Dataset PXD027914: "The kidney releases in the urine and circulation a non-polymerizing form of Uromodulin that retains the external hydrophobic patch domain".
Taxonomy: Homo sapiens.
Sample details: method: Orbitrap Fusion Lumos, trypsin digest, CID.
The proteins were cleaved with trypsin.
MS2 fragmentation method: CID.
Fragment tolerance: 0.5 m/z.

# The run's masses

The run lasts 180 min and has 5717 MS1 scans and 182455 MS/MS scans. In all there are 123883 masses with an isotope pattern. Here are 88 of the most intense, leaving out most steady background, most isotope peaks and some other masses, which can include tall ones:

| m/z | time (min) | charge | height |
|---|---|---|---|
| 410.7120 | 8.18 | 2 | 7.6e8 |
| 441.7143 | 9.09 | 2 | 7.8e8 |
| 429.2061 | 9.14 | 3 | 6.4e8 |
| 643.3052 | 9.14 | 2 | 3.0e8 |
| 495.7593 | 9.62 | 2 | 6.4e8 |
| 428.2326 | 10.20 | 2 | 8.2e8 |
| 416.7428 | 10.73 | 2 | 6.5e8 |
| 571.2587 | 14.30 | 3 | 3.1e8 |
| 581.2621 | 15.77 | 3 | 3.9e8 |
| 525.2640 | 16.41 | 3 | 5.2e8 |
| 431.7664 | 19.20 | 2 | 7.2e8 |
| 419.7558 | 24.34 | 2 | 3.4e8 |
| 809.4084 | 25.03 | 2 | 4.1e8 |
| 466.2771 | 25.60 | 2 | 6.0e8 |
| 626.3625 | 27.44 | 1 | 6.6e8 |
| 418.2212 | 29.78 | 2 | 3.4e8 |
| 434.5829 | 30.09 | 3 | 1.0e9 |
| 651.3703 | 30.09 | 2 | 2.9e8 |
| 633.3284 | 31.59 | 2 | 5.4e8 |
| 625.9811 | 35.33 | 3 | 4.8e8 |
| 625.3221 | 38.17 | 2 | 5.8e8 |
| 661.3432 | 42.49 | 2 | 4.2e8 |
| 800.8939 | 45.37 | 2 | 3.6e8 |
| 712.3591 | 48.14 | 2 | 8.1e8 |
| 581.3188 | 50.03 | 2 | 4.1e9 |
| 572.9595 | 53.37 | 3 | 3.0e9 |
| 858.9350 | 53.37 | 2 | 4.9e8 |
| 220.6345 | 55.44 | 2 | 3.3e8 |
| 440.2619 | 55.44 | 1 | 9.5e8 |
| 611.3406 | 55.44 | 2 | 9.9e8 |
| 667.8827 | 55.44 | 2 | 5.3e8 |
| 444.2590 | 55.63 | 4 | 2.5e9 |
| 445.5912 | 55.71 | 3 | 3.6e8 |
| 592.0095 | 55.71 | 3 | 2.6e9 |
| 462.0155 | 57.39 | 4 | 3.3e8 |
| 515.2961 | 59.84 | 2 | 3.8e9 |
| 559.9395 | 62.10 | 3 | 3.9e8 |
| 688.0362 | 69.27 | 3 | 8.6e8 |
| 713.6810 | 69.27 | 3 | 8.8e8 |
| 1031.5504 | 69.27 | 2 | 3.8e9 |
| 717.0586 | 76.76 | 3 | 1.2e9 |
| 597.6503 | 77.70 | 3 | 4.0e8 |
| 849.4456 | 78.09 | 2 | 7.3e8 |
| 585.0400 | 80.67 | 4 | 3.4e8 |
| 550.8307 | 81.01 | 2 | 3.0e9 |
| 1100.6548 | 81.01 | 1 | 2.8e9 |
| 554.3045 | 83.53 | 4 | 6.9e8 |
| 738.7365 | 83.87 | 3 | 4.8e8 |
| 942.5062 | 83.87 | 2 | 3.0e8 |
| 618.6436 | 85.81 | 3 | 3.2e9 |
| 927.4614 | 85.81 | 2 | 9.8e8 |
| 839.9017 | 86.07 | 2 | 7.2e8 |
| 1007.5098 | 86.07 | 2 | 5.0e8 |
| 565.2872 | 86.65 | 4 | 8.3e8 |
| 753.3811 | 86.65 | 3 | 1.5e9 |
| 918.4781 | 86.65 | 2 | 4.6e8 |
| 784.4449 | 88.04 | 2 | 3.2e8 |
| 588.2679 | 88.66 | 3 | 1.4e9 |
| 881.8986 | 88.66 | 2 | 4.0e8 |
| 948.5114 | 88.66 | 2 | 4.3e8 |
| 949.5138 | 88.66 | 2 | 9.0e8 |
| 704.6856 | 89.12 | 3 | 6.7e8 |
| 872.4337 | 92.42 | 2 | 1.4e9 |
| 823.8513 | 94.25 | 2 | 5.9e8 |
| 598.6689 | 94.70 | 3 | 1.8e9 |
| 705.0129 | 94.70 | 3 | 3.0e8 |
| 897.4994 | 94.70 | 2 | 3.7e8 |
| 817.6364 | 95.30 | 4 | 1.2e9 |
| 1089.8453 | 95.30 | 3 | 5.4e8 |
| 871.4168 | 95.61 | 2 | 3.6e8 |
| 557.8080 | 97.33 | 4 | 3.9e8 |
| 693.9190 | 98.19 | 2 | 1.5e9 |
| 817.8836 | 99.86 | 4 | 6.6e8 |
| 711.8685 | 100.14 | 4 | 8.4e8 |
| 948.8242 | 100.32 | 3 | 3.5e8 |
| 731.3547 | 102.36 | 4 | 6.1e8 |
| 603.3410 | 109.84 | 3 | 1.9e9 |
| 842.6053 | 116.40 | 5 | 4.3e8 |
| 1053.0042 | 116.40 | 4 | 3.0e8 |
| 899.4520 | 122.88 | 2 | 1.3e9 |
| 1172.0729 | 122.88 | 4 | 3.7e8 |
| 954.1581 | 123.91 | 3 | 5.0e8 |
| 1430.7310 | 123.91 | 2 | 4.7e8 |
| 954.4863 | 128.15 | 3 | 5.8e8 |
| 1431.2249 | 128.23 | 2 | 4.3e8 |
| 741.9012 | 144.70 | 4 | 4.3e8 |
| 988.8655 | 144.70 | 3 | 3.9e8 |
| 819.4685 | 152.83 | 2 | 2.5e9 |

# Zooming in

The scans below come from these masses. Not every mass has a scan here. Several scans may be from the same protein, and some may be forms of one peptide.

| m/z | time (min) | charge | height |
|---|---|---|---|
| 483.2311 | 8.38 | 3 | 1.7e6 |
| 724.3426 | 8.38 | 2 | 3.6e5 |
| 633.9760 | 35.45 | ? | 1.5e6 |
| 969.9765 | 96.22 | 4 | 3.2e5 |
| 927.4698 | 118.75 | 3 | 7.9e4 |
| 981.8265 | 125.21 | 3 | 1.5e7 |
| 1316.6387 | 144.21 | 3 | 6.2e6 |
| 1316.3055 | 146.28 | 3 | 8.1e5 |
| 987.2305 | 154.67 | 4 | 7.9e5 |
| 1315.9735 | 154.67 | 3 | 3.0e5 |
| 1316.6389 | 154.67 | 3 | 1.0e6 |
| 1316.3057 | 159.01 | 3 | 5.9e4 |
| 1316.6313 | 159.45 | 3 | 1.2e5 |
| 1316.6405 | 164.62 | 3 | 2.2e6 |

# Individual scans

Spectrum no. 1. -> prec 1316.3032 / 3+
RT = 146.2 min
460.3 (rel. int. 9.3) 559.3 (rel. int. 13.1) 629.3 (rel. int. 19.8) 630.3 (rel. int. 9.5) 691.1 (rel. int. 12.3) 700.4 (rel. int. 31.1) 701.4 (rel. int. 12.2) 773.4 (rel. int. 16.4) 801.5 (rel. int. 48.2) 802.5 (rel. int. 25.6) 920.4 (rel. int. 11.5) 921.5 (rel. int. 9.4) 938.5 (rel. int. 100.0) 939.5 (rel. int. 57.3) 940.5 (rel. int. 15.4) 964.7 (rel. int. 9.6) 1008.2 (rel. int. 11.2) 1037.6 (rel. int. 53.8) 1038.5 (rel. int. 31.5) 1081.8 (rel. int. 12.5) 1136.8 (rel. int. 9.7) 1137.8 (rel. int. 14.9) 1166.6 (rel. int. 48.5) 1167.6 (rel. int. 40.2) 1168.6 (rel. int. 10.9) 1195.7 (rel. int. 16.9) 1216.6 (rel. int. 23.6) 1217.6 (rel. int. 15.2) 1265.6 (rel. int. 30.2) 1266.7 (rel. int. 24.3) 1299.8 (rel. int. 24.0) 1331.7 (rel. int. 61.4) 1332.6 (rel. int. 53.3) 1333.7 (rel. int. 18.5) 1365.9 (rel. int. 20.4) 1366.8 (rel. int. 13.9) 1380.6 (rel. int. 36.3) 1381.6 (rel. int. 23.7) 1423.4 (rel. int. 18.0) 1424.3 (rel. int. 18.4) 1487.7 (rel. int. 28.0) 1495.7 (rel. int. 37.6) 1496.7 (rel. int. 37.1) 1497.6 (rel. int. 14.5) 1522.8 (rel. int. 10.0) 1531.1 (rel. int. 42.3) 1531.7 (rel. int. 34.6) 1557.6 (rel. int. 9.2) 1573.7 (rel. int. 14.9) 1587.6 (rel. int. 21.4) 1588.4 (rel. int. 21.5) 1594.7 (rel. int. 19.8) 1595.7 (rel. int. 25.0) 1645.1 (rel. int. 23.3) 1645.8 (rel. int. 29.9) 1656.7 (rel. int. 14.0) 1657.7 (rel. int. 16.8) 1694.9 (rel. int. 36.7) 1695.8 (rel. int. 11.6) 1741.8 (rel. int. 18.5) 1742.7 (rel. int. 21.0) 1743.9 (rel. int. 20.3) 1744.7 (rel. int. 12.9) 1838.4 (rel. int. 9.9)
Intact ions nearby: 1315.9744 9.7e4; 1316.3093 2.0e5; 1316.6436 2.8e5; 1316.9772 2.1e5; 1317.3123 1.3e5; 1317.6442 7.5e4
Peak assignments:
938.5	y8
1331.7	b12
939.5	y8 M+1
1037.6	y9
1332.6	b12 M+1
1166.6	y10
801.5	y7
1531.1	y26++
1167.6	y10 M+1
1495.7	y13
1496.7	y13 M+1
1694.9	y29++
1380.6	y12
1038.5	y9 M+1
700.4	y6
1265.6	y11
1487.7	y25++
802.5	y7 M+1
1266.7	y11 M+1
1299.8	y22-H2O++
1381.6	y12 M+1
1216.6	b11
1645.1	y28++
1587.6	y27++
1742.7	y15 M+1
629.3	y5
1594.7	y14
1741.8	y15
1195.7	y20++
1657.7	b15 M+1
773.4	b7
1217.6	b11 M+1
1573.7	b27++
1656.7	b15
559.3	b5
1081.8	y18++
691.1	y12++
701.4	y6 M+1
920.4	y8-H2O
1008.2	y17++
1838.4	b32++
964.7	y16++
630.3	y5 M+1
460.3	b4
1557.6	b14
Proposed peptides:
1) VTC(cam)VVVDISKDDPEVQ(deam)FSWFVDDVEVHTAQTQPR | about even
2) VTC(cam)VVVDISKDDPEVQFSWFVDDVEVHTAQTQ(deam)PR | less likely
3) VTC(cam)VVVDISKDDPEVQFSWFVDDVEVHTAQ(deam)TQPR | less likely

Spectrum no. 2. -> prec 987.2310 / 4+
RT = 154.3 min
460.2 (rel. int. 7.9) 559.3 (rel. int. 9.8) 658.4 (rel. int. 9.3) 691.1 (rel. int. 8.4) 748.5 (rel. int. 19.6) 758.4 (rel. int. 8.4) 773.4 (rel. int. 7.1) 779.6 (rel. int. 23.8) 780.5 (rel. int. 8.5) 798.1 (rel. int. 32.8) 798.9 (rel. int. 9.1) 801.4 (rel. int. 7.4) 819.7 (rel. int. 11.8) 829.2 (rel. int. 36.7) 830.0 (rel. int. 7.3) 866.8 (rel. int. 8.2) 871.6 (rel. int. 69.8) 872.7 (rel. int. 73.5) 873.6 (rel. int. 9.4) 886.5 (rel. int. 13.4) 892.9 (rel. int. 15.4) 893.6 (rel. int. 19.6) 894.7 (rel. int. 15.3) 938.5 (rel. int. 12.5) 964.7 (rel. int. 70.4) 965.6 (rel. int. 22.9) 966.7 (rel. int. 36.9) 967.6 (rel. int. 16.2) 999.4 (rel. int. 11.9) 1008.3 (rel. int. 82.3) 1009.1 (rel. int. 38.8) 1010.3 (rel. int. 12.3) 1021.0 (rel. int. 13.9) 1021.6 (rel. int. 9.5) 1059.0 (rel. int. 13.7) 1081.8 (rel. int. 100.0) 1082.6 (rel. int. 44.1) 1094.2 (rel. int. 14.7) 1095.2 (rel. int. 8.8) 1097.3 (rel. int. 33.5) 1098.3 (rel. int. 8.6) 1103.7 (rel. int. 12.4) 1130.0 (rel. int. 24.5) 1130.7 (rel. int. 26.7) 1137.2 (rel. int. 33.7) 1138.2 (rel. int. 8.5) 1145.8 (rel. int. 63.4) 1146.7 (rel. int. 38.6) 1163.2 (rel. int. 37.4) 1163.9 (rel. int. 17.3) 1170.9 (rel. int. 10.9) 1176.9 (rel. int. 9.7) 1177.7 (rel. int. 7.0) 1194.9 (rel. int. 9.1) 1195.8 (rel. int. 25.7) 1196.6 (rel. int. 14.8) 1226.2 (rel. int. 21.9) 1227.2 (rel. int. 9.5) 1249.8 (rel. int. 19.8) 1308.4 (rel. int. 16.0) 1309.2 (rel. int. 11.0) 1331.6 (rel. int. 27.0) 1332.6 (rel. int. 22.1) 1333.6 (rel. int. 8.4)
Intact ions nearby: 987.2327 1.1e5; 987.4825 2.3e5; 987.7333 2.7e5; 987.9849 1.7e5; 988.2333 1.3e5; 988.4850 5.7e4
Peak assignments:
1081.8	y18++
1008.3	y17++
872.7	y22+++
964.7	y16++
871.6	y15++
1145.8	y19++
1163.2	y30+++
966.7	b17++
829.2	b15++
1097.3	y28+++
798.1	y14++
1331.6	b12
1130.0	y29+++
779.6	b14++
1332.6	b12 M+1
1226.2	b21++
748.5	y13++
1308.4	y22++
892.9	b16++
1094.2	b19-H2O++
1021.0	y26+++
886.5	b8
938.5	y8
559.3	b5
1176.9	b20++
658.4	b6
691.1	y12++
460.2	b4
801.4	y7
773.4	b7
Proposed peptides:
1) VTC(cam)VVVDISKDDPEVQFSWFVDDVEVHTAQTQPR | almost certain

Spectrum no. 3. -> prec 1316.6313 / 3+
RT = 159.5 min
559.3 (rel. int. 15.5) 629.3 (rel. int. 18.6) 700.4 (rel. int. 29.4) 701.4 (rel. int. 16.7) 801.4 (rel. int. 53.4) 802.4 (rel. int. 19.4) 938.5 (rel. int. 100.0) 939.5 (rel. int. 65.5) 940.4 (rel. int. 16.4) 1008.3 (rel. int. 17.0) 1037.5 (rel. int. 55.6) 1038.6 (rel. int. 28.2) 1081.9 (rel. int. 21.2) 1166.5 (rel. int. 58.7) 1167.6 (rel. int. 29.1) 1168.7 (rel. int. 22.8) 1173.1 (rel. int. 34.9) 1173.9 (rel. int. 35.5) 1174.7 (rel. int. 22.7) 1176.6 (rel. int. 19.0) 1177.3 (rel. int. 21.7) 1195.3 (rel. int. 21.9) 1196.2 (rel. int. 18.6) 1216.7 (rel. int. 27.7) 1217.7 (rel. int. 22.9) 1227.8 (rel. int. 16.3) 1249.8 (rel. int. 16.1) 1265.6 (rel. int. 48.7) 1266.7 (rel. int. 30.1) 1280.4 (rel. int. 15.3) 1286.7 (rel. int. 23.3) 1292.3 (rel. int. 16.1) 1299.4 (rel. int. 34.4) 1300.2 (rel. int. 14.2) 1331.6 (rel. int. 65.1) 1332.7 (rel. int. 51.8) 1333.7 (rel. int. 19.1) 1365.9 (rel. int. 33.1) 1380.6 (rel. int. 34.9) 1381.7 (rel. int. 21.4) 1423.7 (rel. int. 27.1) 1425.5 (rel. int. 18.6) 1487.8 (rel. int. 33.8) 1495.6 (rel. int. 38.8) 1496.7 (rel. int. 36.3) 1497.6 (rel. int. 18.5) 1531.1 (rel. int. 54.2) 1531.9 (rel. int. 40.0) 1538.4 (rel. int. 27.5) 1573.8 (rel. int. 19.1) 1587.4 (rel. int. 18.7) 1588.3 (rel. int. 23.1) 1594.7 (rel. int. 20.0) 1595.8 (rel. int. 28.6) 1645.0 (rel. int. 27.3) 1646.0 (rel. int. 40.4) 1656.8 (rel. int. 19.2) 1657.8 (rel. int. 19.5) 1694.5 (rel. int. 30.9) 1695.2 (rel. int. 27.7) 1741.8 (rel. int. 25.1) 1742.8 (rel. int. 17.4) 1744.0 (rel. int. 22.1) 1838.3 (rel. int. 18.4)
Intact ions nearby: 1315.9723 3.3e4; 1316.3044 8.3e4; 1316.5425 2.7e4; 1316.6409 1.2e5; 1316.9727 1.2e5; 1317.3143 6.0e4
Peak assignments:
938.5	y8
939.5	y8 M+1
1331.6	b12
1166.5	y10
1037.5	y9
1531.1	y26++
801.4	y7
1332.7	b12 M+1
1265.6	y11
1495.6	y13
1496.7	y13 M+1
1380.6	y12
1487.8	y25++
1365.9	y23++
1694.5	y29++
1266.7	y11 M+1
700.4	y6
1167.6	y10 M+1
1038.6	y9 M+1
1423.7	y24++
1741.8	y15
1177.3	b20++ or b31-H2O+++
1381.7	y12 M+1
1081.9	y18++
1594.7	y14
1657.8	b15 M+1
802.4	y7 M+1
1656.8	b15
1573.8	b27++
629.3	y5
1838.3	b32++
1742.8	y15 M+1
1008.3	y17++
701.4	y6 M+1
1249.8	y32+++
559.3	b5
Proposed peptides:
1) VTC(cam)VVVDISKDDPEVQ(deam)FSWFVDDVEVHTAQTQPR picked at isotope +1 | about even
2) VTC(cam)VVVDISKDDPEVQFSWFVDDVEVHTAQ(deam)TQPR picked at isotope +1 | less likely

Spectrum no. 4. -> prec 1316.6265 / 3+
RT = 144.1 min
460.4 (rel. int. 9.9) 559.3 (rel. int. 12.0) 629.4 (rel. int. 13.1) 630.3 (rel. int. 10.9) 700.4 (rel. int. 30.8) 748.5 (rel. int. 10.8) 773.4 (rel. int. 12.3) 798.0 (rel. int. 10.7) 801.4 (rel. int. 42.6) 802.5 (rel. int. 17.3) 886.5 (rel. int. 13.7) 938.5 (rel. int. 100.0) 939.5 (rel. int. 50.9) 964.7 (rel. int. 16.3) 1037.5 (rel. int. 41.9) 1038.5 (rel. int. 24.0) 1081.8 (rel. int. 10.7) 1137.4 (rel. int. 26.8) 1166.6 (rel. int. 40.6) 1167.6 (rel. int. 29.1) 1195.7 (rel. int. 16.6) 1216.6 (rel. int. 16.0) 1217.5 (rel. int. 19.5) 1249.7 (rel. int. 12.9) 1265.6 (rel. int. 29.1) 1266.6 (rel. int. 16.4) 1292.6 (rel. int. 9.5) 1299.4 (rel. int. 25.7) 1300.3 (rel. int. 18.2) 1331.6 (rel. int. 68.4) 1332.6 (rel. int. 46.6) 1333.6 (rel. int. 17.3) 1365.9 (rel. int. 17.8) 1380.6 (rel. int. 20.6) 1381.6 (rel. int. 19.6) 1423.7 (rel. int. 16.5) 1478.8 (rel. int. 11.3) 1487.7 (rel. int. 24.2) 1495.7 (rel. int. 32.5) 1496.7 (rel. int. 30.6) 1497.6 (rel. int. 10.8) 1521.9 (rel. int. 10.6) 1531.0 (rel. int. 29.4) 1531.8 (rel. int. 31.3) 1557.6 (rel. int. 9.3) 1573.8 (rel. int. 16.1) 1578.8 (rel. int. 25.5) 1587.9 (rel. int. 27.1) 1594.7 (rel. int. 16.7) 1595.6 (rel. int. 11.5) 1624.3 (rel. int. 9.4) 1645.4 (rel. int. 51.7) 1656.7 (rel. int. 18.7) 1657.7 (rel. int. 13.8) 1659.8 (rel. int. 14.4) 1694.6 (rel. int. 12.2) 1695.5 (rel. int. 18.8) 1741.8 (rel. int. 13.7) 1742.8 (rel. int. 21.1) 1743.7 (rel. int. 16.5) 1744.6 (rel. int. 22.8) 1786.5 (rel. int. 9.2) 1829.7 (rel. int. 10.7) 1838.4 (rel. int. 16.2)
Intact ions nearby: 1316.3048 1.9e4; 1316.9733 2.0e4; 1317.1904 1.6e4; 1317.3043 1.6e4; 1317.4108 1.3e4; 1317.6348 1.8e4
Peak assignments:
938.5	y8
1331.6	b12
1645.4	y28++
939.5	y8 M+1
1332.6	b12 M+1
801.4	y7
1037.5	y9
1166.6	y10
1495.7	y13
700.4	y6
1496.7	y13 M+1
1531.0	y26++
1167.6	y10 M+1
1265.6	y11
1587.9	y27++
1578.8	y27-H2O++
1487.7	y25++
1038.5	y9 M+1
1744.6	y30++
1380.6	y12
1381.6	y12 M+1
1217.5	b21-H2O++
1656.7	b15
802.5	y7 M+1
1594.7	y14
1195.7	y20++
1423.7	y24++
1266.6	y11 M+1
964.7	y16++
1838.4	b32++
1573.8	b27++
1216.6	b11
1659.8	b29++
1657.7	b15 M+1
886.5	b8
1741.8	y15
629.4	y5
1249.7	y32+++
773.4	b7
559.3	b5
1595.6	y14 M+1
1478.8	y25-H2O++
748.5	y13++
1081.8	y18++
1624.3	b28++
1557.6	b14
Proposed peptides:
1) VTC(cam)VVVDISKDDPEVQ(deam)FSWFVDDVEVHTAQTQPR picked at isotope +1 | highly likely

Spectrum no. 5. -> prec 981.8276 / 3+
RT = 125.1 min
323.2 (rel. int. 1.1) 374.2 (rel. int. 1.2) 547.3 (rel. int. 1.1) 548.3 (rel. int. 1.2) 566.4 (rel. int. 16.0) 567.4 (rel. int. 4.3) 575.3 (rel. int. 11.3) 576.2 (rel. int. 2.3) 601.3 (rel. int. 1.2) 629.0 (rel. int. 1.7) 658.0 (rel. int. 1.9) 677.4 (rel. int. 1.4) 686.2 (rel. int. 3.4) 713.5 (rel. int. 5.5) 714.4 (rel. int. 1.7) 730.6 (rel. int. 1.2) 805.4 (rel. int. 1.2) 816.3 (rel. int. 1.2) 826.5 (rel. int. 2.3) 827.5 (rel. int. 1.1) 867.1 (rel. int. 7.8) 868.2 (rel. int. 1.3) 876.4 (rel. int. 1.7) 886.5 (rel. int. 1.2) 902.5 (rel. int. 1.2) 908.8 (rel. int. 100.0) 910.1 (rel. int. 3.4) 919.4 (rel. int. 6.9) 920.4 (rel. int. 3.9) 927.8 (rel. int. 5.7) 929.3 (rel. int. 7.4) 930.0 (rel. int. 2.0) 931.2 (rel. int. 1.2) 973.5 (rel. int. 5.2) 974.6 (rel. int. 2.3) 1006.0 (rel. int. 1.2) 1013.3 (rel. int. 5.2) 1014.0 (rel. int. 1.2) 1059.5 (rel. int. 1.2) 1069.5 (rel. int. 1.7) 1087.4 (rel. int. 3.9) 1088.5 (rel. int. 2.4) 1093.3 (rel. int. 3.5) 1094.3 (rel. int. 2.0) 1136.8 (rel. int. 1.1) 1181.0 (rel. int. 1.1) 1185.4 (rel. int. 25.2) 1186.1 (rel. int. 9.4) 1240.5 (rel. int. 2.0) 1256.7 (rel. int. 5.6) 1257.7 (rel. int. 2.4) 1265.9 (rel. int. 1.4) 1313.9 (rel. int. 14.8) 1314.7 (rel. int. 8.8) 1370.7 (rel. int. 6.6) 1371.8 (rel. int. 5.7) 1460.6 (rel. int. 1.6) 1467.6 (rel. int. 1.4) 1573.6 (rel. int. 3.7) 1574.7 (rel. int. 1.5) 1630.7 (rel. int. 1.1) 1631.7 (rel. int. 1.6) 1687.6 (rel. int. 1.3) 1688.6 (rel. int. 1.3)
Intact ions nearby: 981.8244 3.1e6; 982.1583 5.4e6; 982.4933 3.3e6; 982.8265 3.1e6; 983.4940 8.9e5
Peak assignments:
908.8	y25+++
1185.4	y22++
566.4	y5
1313.9	y12 or y24++
575.3	b5
929.3	y17++
919.4	b8
1370.7	y13
1371.8	y13 M+1
713.5	y6
973.5	y8
1013.3	y19++
567.4	y5 M+1
1087.4	b10
920.4	b8 M+1
1573.6	b14
1093.3	y20++
686.2	y13++
1088.5	b10 M+1
826.5	y7
576.2	b5 M+1
974.6	y8 M+1
714.4	y6 M+1
1574.7	b14 M+1
827.5	y7 M+1
Proposed peptides:
1) YGPPC(cam)PSC(cam)PAPEFLGGPSVFLFPPKPK | almost certain
Source protein: Immunoglobulin heavy constant gamma 4 (IGHG4, P01861)

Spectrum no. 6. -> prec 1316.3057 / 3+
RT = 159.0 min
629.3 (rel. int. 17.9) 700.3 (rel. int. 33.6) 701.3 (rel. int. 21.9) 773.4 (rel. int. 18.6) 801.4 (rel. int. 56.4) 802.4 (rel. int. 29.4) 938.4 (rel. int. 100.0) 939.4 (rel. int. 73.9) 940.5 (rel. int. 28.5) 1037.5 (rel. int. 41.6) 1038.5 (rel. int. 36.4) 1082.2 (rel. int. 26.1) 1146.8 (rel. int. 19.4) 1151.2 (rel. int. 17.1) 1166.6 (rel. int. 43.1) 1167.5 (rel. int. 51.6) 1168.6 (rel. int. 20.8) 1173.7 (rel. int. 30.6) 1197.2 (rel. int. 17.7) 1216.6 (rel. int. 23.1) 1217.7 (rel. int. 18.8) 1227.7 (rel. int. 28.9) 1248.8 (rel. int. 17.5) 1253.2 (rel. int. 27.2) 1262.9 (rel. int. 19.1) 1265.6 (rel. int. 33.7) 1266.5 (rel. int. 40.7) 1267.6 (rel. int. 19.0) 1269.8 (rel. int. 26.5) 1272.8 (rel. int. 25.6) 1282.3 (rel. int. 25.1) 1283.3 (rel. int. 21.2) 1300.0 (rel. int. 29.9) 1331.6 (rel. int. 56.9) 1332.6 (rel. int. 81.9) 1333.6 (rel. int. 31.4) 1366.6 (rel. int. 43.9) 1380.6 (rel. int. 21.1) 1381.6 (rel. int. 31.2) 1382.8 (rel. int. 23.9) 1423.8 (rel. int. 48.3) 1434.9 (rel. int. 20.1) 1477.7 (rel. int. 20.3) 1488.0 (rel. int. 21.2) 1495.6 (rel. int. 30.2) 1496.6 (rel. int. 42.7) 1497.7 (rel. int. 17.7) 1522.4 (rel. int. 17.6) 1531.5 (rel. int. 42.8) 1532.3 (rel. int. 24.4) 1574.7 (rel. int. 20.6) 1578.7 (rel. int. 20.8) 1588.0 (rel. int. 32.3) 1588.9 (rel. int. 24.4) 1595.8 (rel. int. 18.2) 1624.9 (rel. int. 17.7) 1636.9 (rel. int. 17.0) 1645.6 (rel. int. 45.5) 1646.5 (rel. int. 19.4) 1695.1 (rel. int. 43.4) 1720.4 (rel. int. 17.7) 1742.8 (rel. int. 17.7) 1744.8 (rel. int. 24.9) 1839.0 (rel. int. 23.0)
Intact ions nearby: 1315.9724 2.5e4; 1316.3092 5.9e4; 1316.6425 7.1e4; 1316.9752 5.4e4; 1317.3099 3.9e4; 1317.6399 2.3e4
Peak assignments:
939.4	y8
1331.6	b12
1167.5	y10
1423.8	y24++
1645.6	y28++
1366.6	y23++
1695.1	y29++
1531.5	y26++
1496.6	y13
1266.5	y11
1038.5	y9
1588.0	y27++
1381.6	y12
940.5	y8 M+1
1082.2	y18++
1744.8	y30++
1382.8	y12 M+1
1216.6	b11
701.3	y6
1488.0	y25++
1168.6	y10 M+1
1578.7	y14-NH3 or y27-H2O++
1267.6	y11 M+1
1217.7	b11 M+1
773.4	b7
1595.8	y14
1497.7	y13 M+1
1742.8	y15
Proposed peptides:
1) VTC(cam)VVVDISKDDPEVQFSWFVDDVEVHTAQTQ(deam)PR | less likely
2) VTC(cam)VVVDISKDDPEVQFSWFVDDVEVHTAQ(deam)TQPR | less likely

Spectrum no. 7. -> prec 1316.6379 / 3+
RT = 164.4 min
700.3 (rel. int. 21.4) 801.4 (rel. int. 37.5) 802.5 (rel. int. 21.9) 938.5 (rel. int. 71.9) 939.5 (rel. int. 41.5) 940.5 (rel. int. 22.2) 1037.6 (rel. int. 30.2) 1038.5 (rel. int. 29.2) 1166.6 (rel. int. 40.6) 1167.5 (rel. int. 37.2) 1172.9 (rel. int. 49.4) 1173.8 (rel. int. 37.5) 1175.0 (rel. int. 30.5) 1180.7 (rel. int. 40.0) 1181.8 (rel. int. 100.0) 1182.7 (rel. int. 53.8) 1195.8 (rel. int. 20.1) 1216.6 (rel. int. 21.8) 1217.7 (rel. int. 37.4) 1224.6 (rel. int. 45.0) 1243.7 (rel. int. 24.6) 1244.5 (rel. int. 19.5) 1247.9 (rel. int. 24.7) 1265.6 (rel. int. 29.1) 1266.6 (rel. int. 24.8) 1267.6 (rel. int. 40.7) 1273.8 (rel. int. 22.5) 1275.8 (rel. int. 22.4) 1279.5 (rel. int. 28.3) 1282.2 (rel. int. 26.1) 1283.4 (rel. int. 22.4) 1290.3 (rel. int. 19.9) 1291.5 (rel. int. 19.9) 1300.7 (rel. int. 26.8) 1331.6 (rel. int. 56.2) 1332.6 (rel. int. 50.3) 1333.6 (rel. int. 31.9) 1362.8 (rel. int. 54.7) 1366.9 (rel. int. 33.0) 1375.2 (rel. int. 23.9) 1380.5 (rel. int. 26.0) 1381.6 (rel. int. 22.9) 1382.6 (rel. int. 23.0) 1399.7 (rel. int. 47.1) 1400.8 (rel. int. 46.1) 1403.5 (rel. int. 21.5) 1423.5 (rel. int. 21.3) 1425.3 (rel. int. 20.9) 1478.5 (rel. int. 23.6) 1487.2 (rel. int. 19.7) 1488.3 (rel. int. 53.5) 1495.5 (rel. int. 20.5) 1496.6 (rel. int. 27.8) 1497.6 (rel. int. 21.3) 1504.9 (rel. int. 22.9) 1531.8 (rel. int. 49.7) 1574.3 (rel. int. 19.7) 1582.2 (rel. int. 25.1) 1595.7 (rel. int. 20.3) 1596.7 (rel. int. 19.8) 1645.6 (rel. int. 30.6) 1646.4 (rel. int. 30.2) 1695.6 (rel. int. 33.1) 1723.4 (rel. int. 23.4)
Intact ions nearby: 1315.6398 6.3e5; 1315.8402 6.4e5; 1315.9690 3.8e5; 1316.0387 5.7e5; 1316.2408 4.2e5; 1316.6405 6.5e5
Peak assignments:
1331.6	b12
1332.6	b12 M+1
1645.6	y28++
1496.6	y13
1723.4	b30++
1504.9	b26++
1216.6	b11
1497.6	y13 M+1
1423.5	y24++
1595.7	y14
1195.8	y20++
1596.7	y14 M+1
Proposed peptides:
1) VTC(cam)VVVDISKDDPEVQFSWFVDDVEVHTAQTQ(deam)PR picked at isotope +1 | about even
2) VTC(cam)VVVDISKDDPEVQ(deam)FSWFVDDVEVHTAQTQPR picked at isotope +1 | less likely
3) VTC(cam)VVVDISKDDPEVQ(deam)FSWFVDDVEVHTAQTQ(deam)PR | less likely
4) VTC(cam)VVVDISKDDPEVQ(deam)FSWFVDDVEVHTAQ(deam)TQPR | less likely

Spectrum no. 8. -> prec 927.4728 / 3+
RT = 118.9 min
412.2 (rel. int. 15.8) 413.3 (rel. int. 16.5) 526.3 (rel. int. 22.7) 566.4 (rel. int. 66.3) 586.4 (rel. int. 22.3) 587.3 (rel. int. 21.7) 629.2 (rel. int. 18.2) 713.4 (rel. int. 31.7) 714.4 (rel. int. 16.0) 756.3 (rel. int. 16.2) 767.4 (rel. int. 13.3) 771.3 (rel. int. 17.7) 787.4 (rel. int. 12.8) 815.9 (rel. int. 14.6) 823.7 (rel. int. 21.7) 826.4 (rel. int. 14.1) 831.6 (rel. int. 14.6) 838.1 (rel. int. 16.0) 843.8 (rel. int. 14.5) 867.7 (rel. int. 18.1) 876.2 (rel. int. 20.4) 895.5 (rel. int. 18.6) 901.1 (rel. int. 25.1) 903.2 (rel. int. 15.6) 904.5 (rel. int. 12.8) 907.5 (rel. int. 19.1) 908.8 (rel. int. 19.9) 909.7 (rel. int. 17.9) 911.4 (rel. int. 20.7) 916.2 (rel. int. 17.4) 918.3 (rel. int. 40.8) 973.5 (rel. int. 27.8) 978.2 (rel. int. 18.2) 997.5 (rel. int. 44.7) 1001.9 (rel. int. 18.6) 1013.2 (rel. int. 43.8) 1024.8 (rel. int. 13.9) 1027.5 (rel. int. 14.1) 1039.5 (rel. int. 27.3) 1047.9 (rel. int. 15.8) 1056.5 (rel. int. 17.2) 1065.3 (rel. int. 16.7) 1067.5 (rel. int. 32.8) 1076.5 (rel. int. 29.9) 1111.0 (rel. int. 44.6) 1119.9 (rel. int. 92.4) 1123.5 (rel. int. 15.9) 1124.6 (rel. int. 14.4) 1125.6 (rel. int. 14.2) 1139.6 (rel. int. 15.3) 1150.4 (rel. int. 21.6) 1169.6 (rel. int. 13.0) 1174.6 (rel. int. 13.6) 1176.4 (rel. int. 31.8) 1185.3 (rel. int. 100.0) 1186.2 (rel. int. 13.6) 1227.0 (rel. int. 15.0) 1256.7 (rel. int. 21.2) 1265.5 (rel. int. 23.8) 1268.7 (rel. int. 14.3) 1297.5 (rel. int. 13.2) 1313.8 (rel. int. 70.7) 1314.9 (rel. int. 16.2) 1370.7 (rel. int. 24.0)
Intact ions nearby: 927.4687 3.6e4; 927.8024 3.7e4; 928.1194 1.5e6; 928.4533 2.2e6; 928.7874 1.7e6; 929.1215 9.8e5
Compared with scan 5, the neutral mass is about 163.06 Da lighter. The peaks in common include that scan's y5, y6, y7, y8, y13, y19++, y22++ and y25+++. Moved by the same mass: scan 5's b5 to 412.2 (b4 here), b8 to 756.3 (b7 here).
Peak assignments:
1185.3	y22++
1313.8	y12 or y24++
566.4	y5
1013.2	y19++
713.4	y6
973.5	y8
1370.7	y13
1265.5	y23++
1150.4	b11
1256.7	y11
908.8	y25+++
895.5	b18-H2O++
978.2	b19++
756.3	b7
714.4	y6 M+1
412.2	b4
815.9	y15++
826.4	y7
1297.5	b12
904.5	b18++
Proposed peptides:
1) GPPC(cam)PSC(cam)PAPEFLGGPSVFLFPPKPK | almost certain
Source protein: Immunoglobulin heavy constant gamma 4 (IGHG4, P01861)

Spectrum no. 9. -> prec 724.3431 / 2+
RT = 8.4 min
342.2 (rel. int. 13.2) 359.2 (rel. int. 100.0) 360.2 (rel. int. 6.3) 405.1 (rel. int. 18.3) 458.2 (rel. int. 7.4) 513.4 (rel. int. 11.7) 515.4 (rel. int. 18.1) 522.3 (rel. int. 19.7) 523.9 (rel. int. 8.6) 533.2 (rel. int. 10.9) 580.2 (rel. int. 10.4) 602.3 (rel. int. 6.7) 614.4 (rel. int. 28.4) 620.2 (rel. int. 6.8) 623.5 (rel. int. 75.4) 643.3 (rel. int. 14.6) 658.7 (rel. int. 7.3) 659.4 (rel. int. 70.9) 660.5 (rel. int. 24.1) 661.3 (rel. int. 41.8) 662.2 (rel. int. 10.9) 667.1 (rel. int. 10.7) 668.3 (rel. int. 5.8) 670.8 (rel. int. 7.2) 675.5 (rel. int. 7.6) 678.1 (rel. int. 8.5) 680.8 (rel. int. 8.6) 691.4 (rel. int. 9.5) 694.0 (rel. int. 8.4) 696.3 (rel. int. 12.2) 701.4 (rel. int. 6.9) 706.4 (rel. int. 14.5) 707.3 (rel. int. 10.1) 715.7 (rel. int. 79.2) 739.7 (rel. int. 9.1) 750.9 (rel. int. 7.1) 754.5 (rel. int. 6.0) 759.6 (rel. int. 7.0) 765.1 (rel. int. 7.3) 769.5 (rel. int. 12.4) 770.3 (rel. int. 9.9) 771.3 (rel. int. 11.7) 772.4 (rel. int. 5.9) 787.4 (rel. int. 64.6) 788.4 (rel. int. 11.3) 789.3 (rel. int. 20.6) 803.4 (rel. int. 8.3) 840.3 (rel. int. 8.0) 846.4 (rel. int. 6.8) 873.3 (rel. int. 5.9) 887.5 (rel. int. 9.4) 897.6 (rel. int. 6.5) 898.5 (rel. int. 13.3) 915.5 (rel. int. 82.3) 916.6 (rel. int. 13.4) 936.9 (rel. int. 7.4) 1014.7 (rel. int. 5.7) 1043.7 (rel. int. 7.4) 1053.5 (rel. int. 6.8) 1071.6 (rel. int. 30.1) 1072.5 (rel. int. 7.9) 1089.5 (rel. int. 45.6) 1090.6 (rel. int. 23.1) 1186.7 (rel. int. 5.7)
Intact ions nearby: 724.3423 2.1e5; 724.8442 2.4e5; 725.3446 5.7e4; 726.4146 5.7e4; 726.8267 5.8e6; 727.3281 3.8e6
Peak assignments:
359.2	y3
915.5	y9
715.7	precursor-H2O++
623.5	y12++
659.4	y7
787.4	y8
1089.5	b11
661.3	b6
1071.6	b11-H2O
614.4	y12-H2O++
660.5	y7 M+1
1090.6	b11 M+1
789.3	b7
522.3	y10++
405.1	b4
515.4	y5
643.3	b6-H2O
916.6	y9 M+1
342.2	y3-NH3
513.4	y10-H2O++
771.3	b7-H2O
788.4	y8 M+1
533.2	b5
662.2	b6 M+1
680.8	y13++
1043.7	y10
846.4	b8
602.3	y6
897.6	y9-H2O
360.2	y3 M+1
Proposed peptides:
1) SDSDKQQGSGVPSR | almost certain
Source protein: Immunoglobulin lambda variable 5-45 (IGLV5-45, A0A087WSX0) (or a close relative)

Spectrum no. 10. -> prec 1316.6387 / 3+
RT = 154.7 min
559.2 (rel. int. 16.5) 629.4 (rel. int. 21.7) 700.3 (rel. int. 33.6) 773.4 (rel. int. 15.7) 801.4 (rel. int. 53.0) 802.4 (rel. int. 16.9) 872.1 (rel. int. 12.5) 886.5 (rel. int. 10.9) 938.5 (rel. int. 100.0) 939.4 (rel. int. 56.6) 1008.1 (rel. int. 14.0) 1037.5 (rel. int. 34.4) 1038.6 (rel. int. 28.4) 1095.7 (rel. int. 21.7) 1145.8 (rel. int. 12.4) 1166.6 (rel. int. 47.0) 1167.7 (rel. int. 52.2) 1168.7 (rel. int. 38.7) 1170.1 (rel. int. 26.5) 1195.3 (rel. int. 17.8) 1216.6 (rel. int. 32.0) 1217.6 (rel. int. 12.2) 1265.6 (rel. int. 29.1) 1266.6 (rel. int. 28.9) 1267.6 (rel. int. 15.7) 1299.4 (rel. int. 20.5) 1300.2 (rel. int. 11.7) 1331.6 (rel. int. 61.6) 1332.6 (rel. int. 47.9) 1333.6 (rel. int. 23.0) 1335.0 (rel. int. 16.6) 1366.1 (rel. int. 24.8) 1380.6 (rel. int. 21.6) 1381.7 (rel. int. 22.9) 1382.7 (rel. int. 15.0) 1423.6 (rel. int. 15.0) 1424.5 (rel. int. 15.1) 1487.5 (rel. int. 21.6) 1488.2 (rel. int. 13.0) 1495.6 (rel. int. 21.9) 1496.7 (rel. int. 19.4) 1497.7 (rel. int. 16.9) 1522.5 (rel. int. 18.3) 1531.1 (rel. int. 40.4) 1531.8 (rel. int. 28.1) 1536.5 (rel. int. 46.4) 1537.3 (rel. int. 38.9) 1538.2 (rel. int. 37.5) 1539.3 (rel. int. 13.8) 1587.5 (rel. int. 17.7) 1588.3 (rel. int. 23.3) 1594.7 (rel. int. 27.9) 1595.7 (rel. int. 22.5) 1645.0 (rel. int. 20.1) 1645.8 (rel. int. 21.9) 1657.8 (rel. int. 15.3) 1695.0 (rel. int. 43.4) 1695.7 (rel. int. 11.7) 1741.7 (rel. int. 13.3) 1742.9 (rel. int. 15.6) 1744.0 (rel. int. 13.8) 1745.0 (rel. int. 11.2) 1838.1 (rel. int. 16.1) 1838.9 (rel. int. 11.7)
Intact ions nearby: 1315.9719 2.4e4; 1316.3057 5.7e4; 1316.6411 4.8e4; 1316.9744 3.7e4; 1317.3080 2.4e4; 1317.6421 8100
Peak assignments:
938.5	y8
1331.6	b12
939.4	y8 M+1
801.4	y7
1332.6	b12 M+1
1166.6	y10
1695.0	y29++
1531.1	y26++
1037.5	y9
700.3	y6
1216.6	b11
1265.6	y11
1266.6	y11 M+1
1038.6	y9 M+1
1594.7	y14
1366.1	y23++
1381.7	y12 M+1
1595.7	y14 M+1
1495.6	y13
629.4	y5
1380.6	y12
1496.7	y13 M+1
802.4	y7 M+1
559.2	b5
773.4	b7
1742.9	y15 M+1
1423.6	y24++
1008.1	y17++
1741.7	y15
1488.2	y25++
1217.6	b11 M+1
886.5	b8
Proposed peptides:
1) VTC(cam)VVVDISKDDPEVQ(deam)FSWFVDDVEVHTAQTQPR picked at isotope +1 | more likely than not
2) VTC(cam)VVVDISKDDPEVQFSWFVDDVEVHTAQ(deam)TQPR picked at isotope +1 | less likely

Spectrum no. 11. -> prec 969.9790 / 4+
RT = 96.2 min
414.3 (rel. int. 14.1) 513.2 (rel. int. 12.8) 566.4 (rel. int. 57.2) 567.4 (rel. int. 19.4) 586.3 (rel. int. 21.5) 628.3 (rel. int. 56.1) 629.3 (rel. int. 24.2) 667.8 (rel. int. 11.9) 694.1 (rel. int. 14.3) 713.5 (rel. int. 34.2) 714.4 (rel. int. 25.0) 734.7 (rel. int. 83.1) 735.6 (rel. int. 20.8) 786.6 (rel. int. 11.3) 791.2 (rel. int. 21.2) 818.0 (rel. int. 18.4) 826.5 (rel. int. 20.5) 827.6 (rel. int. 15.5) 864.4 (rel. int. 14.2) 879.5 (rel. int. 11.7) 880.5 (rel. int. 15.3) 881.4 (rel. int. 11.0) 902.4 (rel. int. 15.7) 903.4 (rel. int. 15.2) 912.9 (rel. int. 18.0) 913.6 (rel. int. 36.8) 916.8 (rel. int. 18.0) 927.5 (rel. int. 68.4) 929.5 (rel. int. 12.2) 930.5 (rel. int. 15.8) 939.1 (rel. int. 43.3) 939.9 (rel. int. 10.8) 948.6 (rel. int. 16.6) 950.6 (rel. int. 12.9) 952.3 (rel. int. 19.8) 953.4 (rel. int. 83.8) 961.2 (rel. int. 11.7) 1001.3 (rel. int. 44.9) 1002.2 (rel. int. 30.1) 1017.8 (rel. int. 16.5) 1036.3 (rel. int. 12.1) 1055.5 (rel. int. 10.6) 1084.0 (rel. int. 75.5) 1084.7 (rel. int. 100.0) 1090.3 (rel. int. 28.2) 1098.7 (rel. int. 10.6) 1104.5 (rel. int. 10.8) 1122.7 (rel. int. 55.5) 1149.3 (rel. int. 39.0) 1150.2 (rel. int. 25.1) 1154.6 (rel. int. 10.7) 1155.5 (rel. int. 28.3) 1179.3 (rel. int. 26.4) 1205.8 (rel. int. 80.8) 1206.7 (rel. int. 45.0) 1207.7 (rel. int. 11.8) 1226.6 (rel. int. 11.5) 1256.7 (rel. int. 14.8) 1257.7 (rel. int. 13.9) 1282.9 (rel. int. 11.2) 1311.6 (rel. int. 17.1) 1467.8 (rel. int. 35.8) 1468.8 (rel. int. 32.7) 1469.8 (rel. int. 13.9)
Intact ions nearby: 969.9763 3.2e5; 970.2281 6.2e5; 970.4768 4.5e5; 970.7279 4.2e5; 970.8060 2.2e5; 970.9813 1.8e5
Peak assignments: nothing assigned
Proposed peptides: no peptide assigned

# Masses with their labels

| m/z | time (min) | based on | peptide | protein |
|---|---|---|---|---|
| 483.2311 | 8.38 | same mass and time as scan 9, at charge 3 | SDSDKQQGSGVPSR | IGLV5-45 (or a close relative) |
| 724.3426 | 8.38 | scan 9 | SDSDKQQGSGVPSR | IGLV5-45 (or a close relative) |
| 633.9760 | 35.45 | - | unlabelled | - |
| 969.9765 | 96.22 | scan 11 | unlabelled | - |
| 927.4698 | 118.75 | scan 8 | GPPC(cam)PSC(cam)PAPEFLGGPSVFLFPPKPK | IGHG4 |
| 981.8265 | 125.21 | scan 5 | YGPPC(cam)PSC(cam)PAPEFLGGPSVFLFPPKPK | IGHG4 |
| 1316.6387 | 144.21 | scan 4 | VTC(cam)VVVDISKDDPEVQ(deam)FSWFVDDVEVHTAQTQPR picked at isotope +1 | - |
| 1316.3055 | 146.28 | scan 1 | VTC(cam)VVVDISKDDPEVQ(deam)FSWFVDDVEVHTAQTQPR (uncertain) | - |
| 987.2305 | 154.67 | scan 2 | VTC(cam)VVVDISKDDPEVQFSWFVDDVEVHTAQTQPR | - |
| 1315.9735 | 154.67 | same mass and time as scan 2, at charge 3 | VTC(cam)VVVDISKDDPEVQFSWFVDDVEVHTAQTQPR | - |
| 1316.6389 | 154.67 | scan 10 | VTC(cam)VVVDISKDDPEVQ(deam)FSWFVDDVEVHTAQTQPR picked at isotope +1 (uncertain) | - |
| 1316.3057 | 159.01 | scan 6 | VTC(cam)VVVDISKDDPEVQFSWFVDDVEVHTAQTQ(deam)PR (only a guess) | - |
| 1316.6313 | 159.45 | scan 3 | VTC(cam)VVVDISKDDPEVQ(deam)FSWFVDDVEVHTAQTQPR picked at isotope +1 (uncertain) | - |
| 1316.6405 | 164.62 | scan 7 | VTC(cam)VVVDISKDDPEVQFSWFVDDVEVHTAQTQ(deam)PR picked at isotope +1 (modification uncertain) | - |

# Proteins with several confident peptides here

- Scans 5 and 8: 2 peptides of Immunoglobulin heavy constant gamma 4 (IGHG4, P01861). These scans cover residues 102-128 of its 396 residues.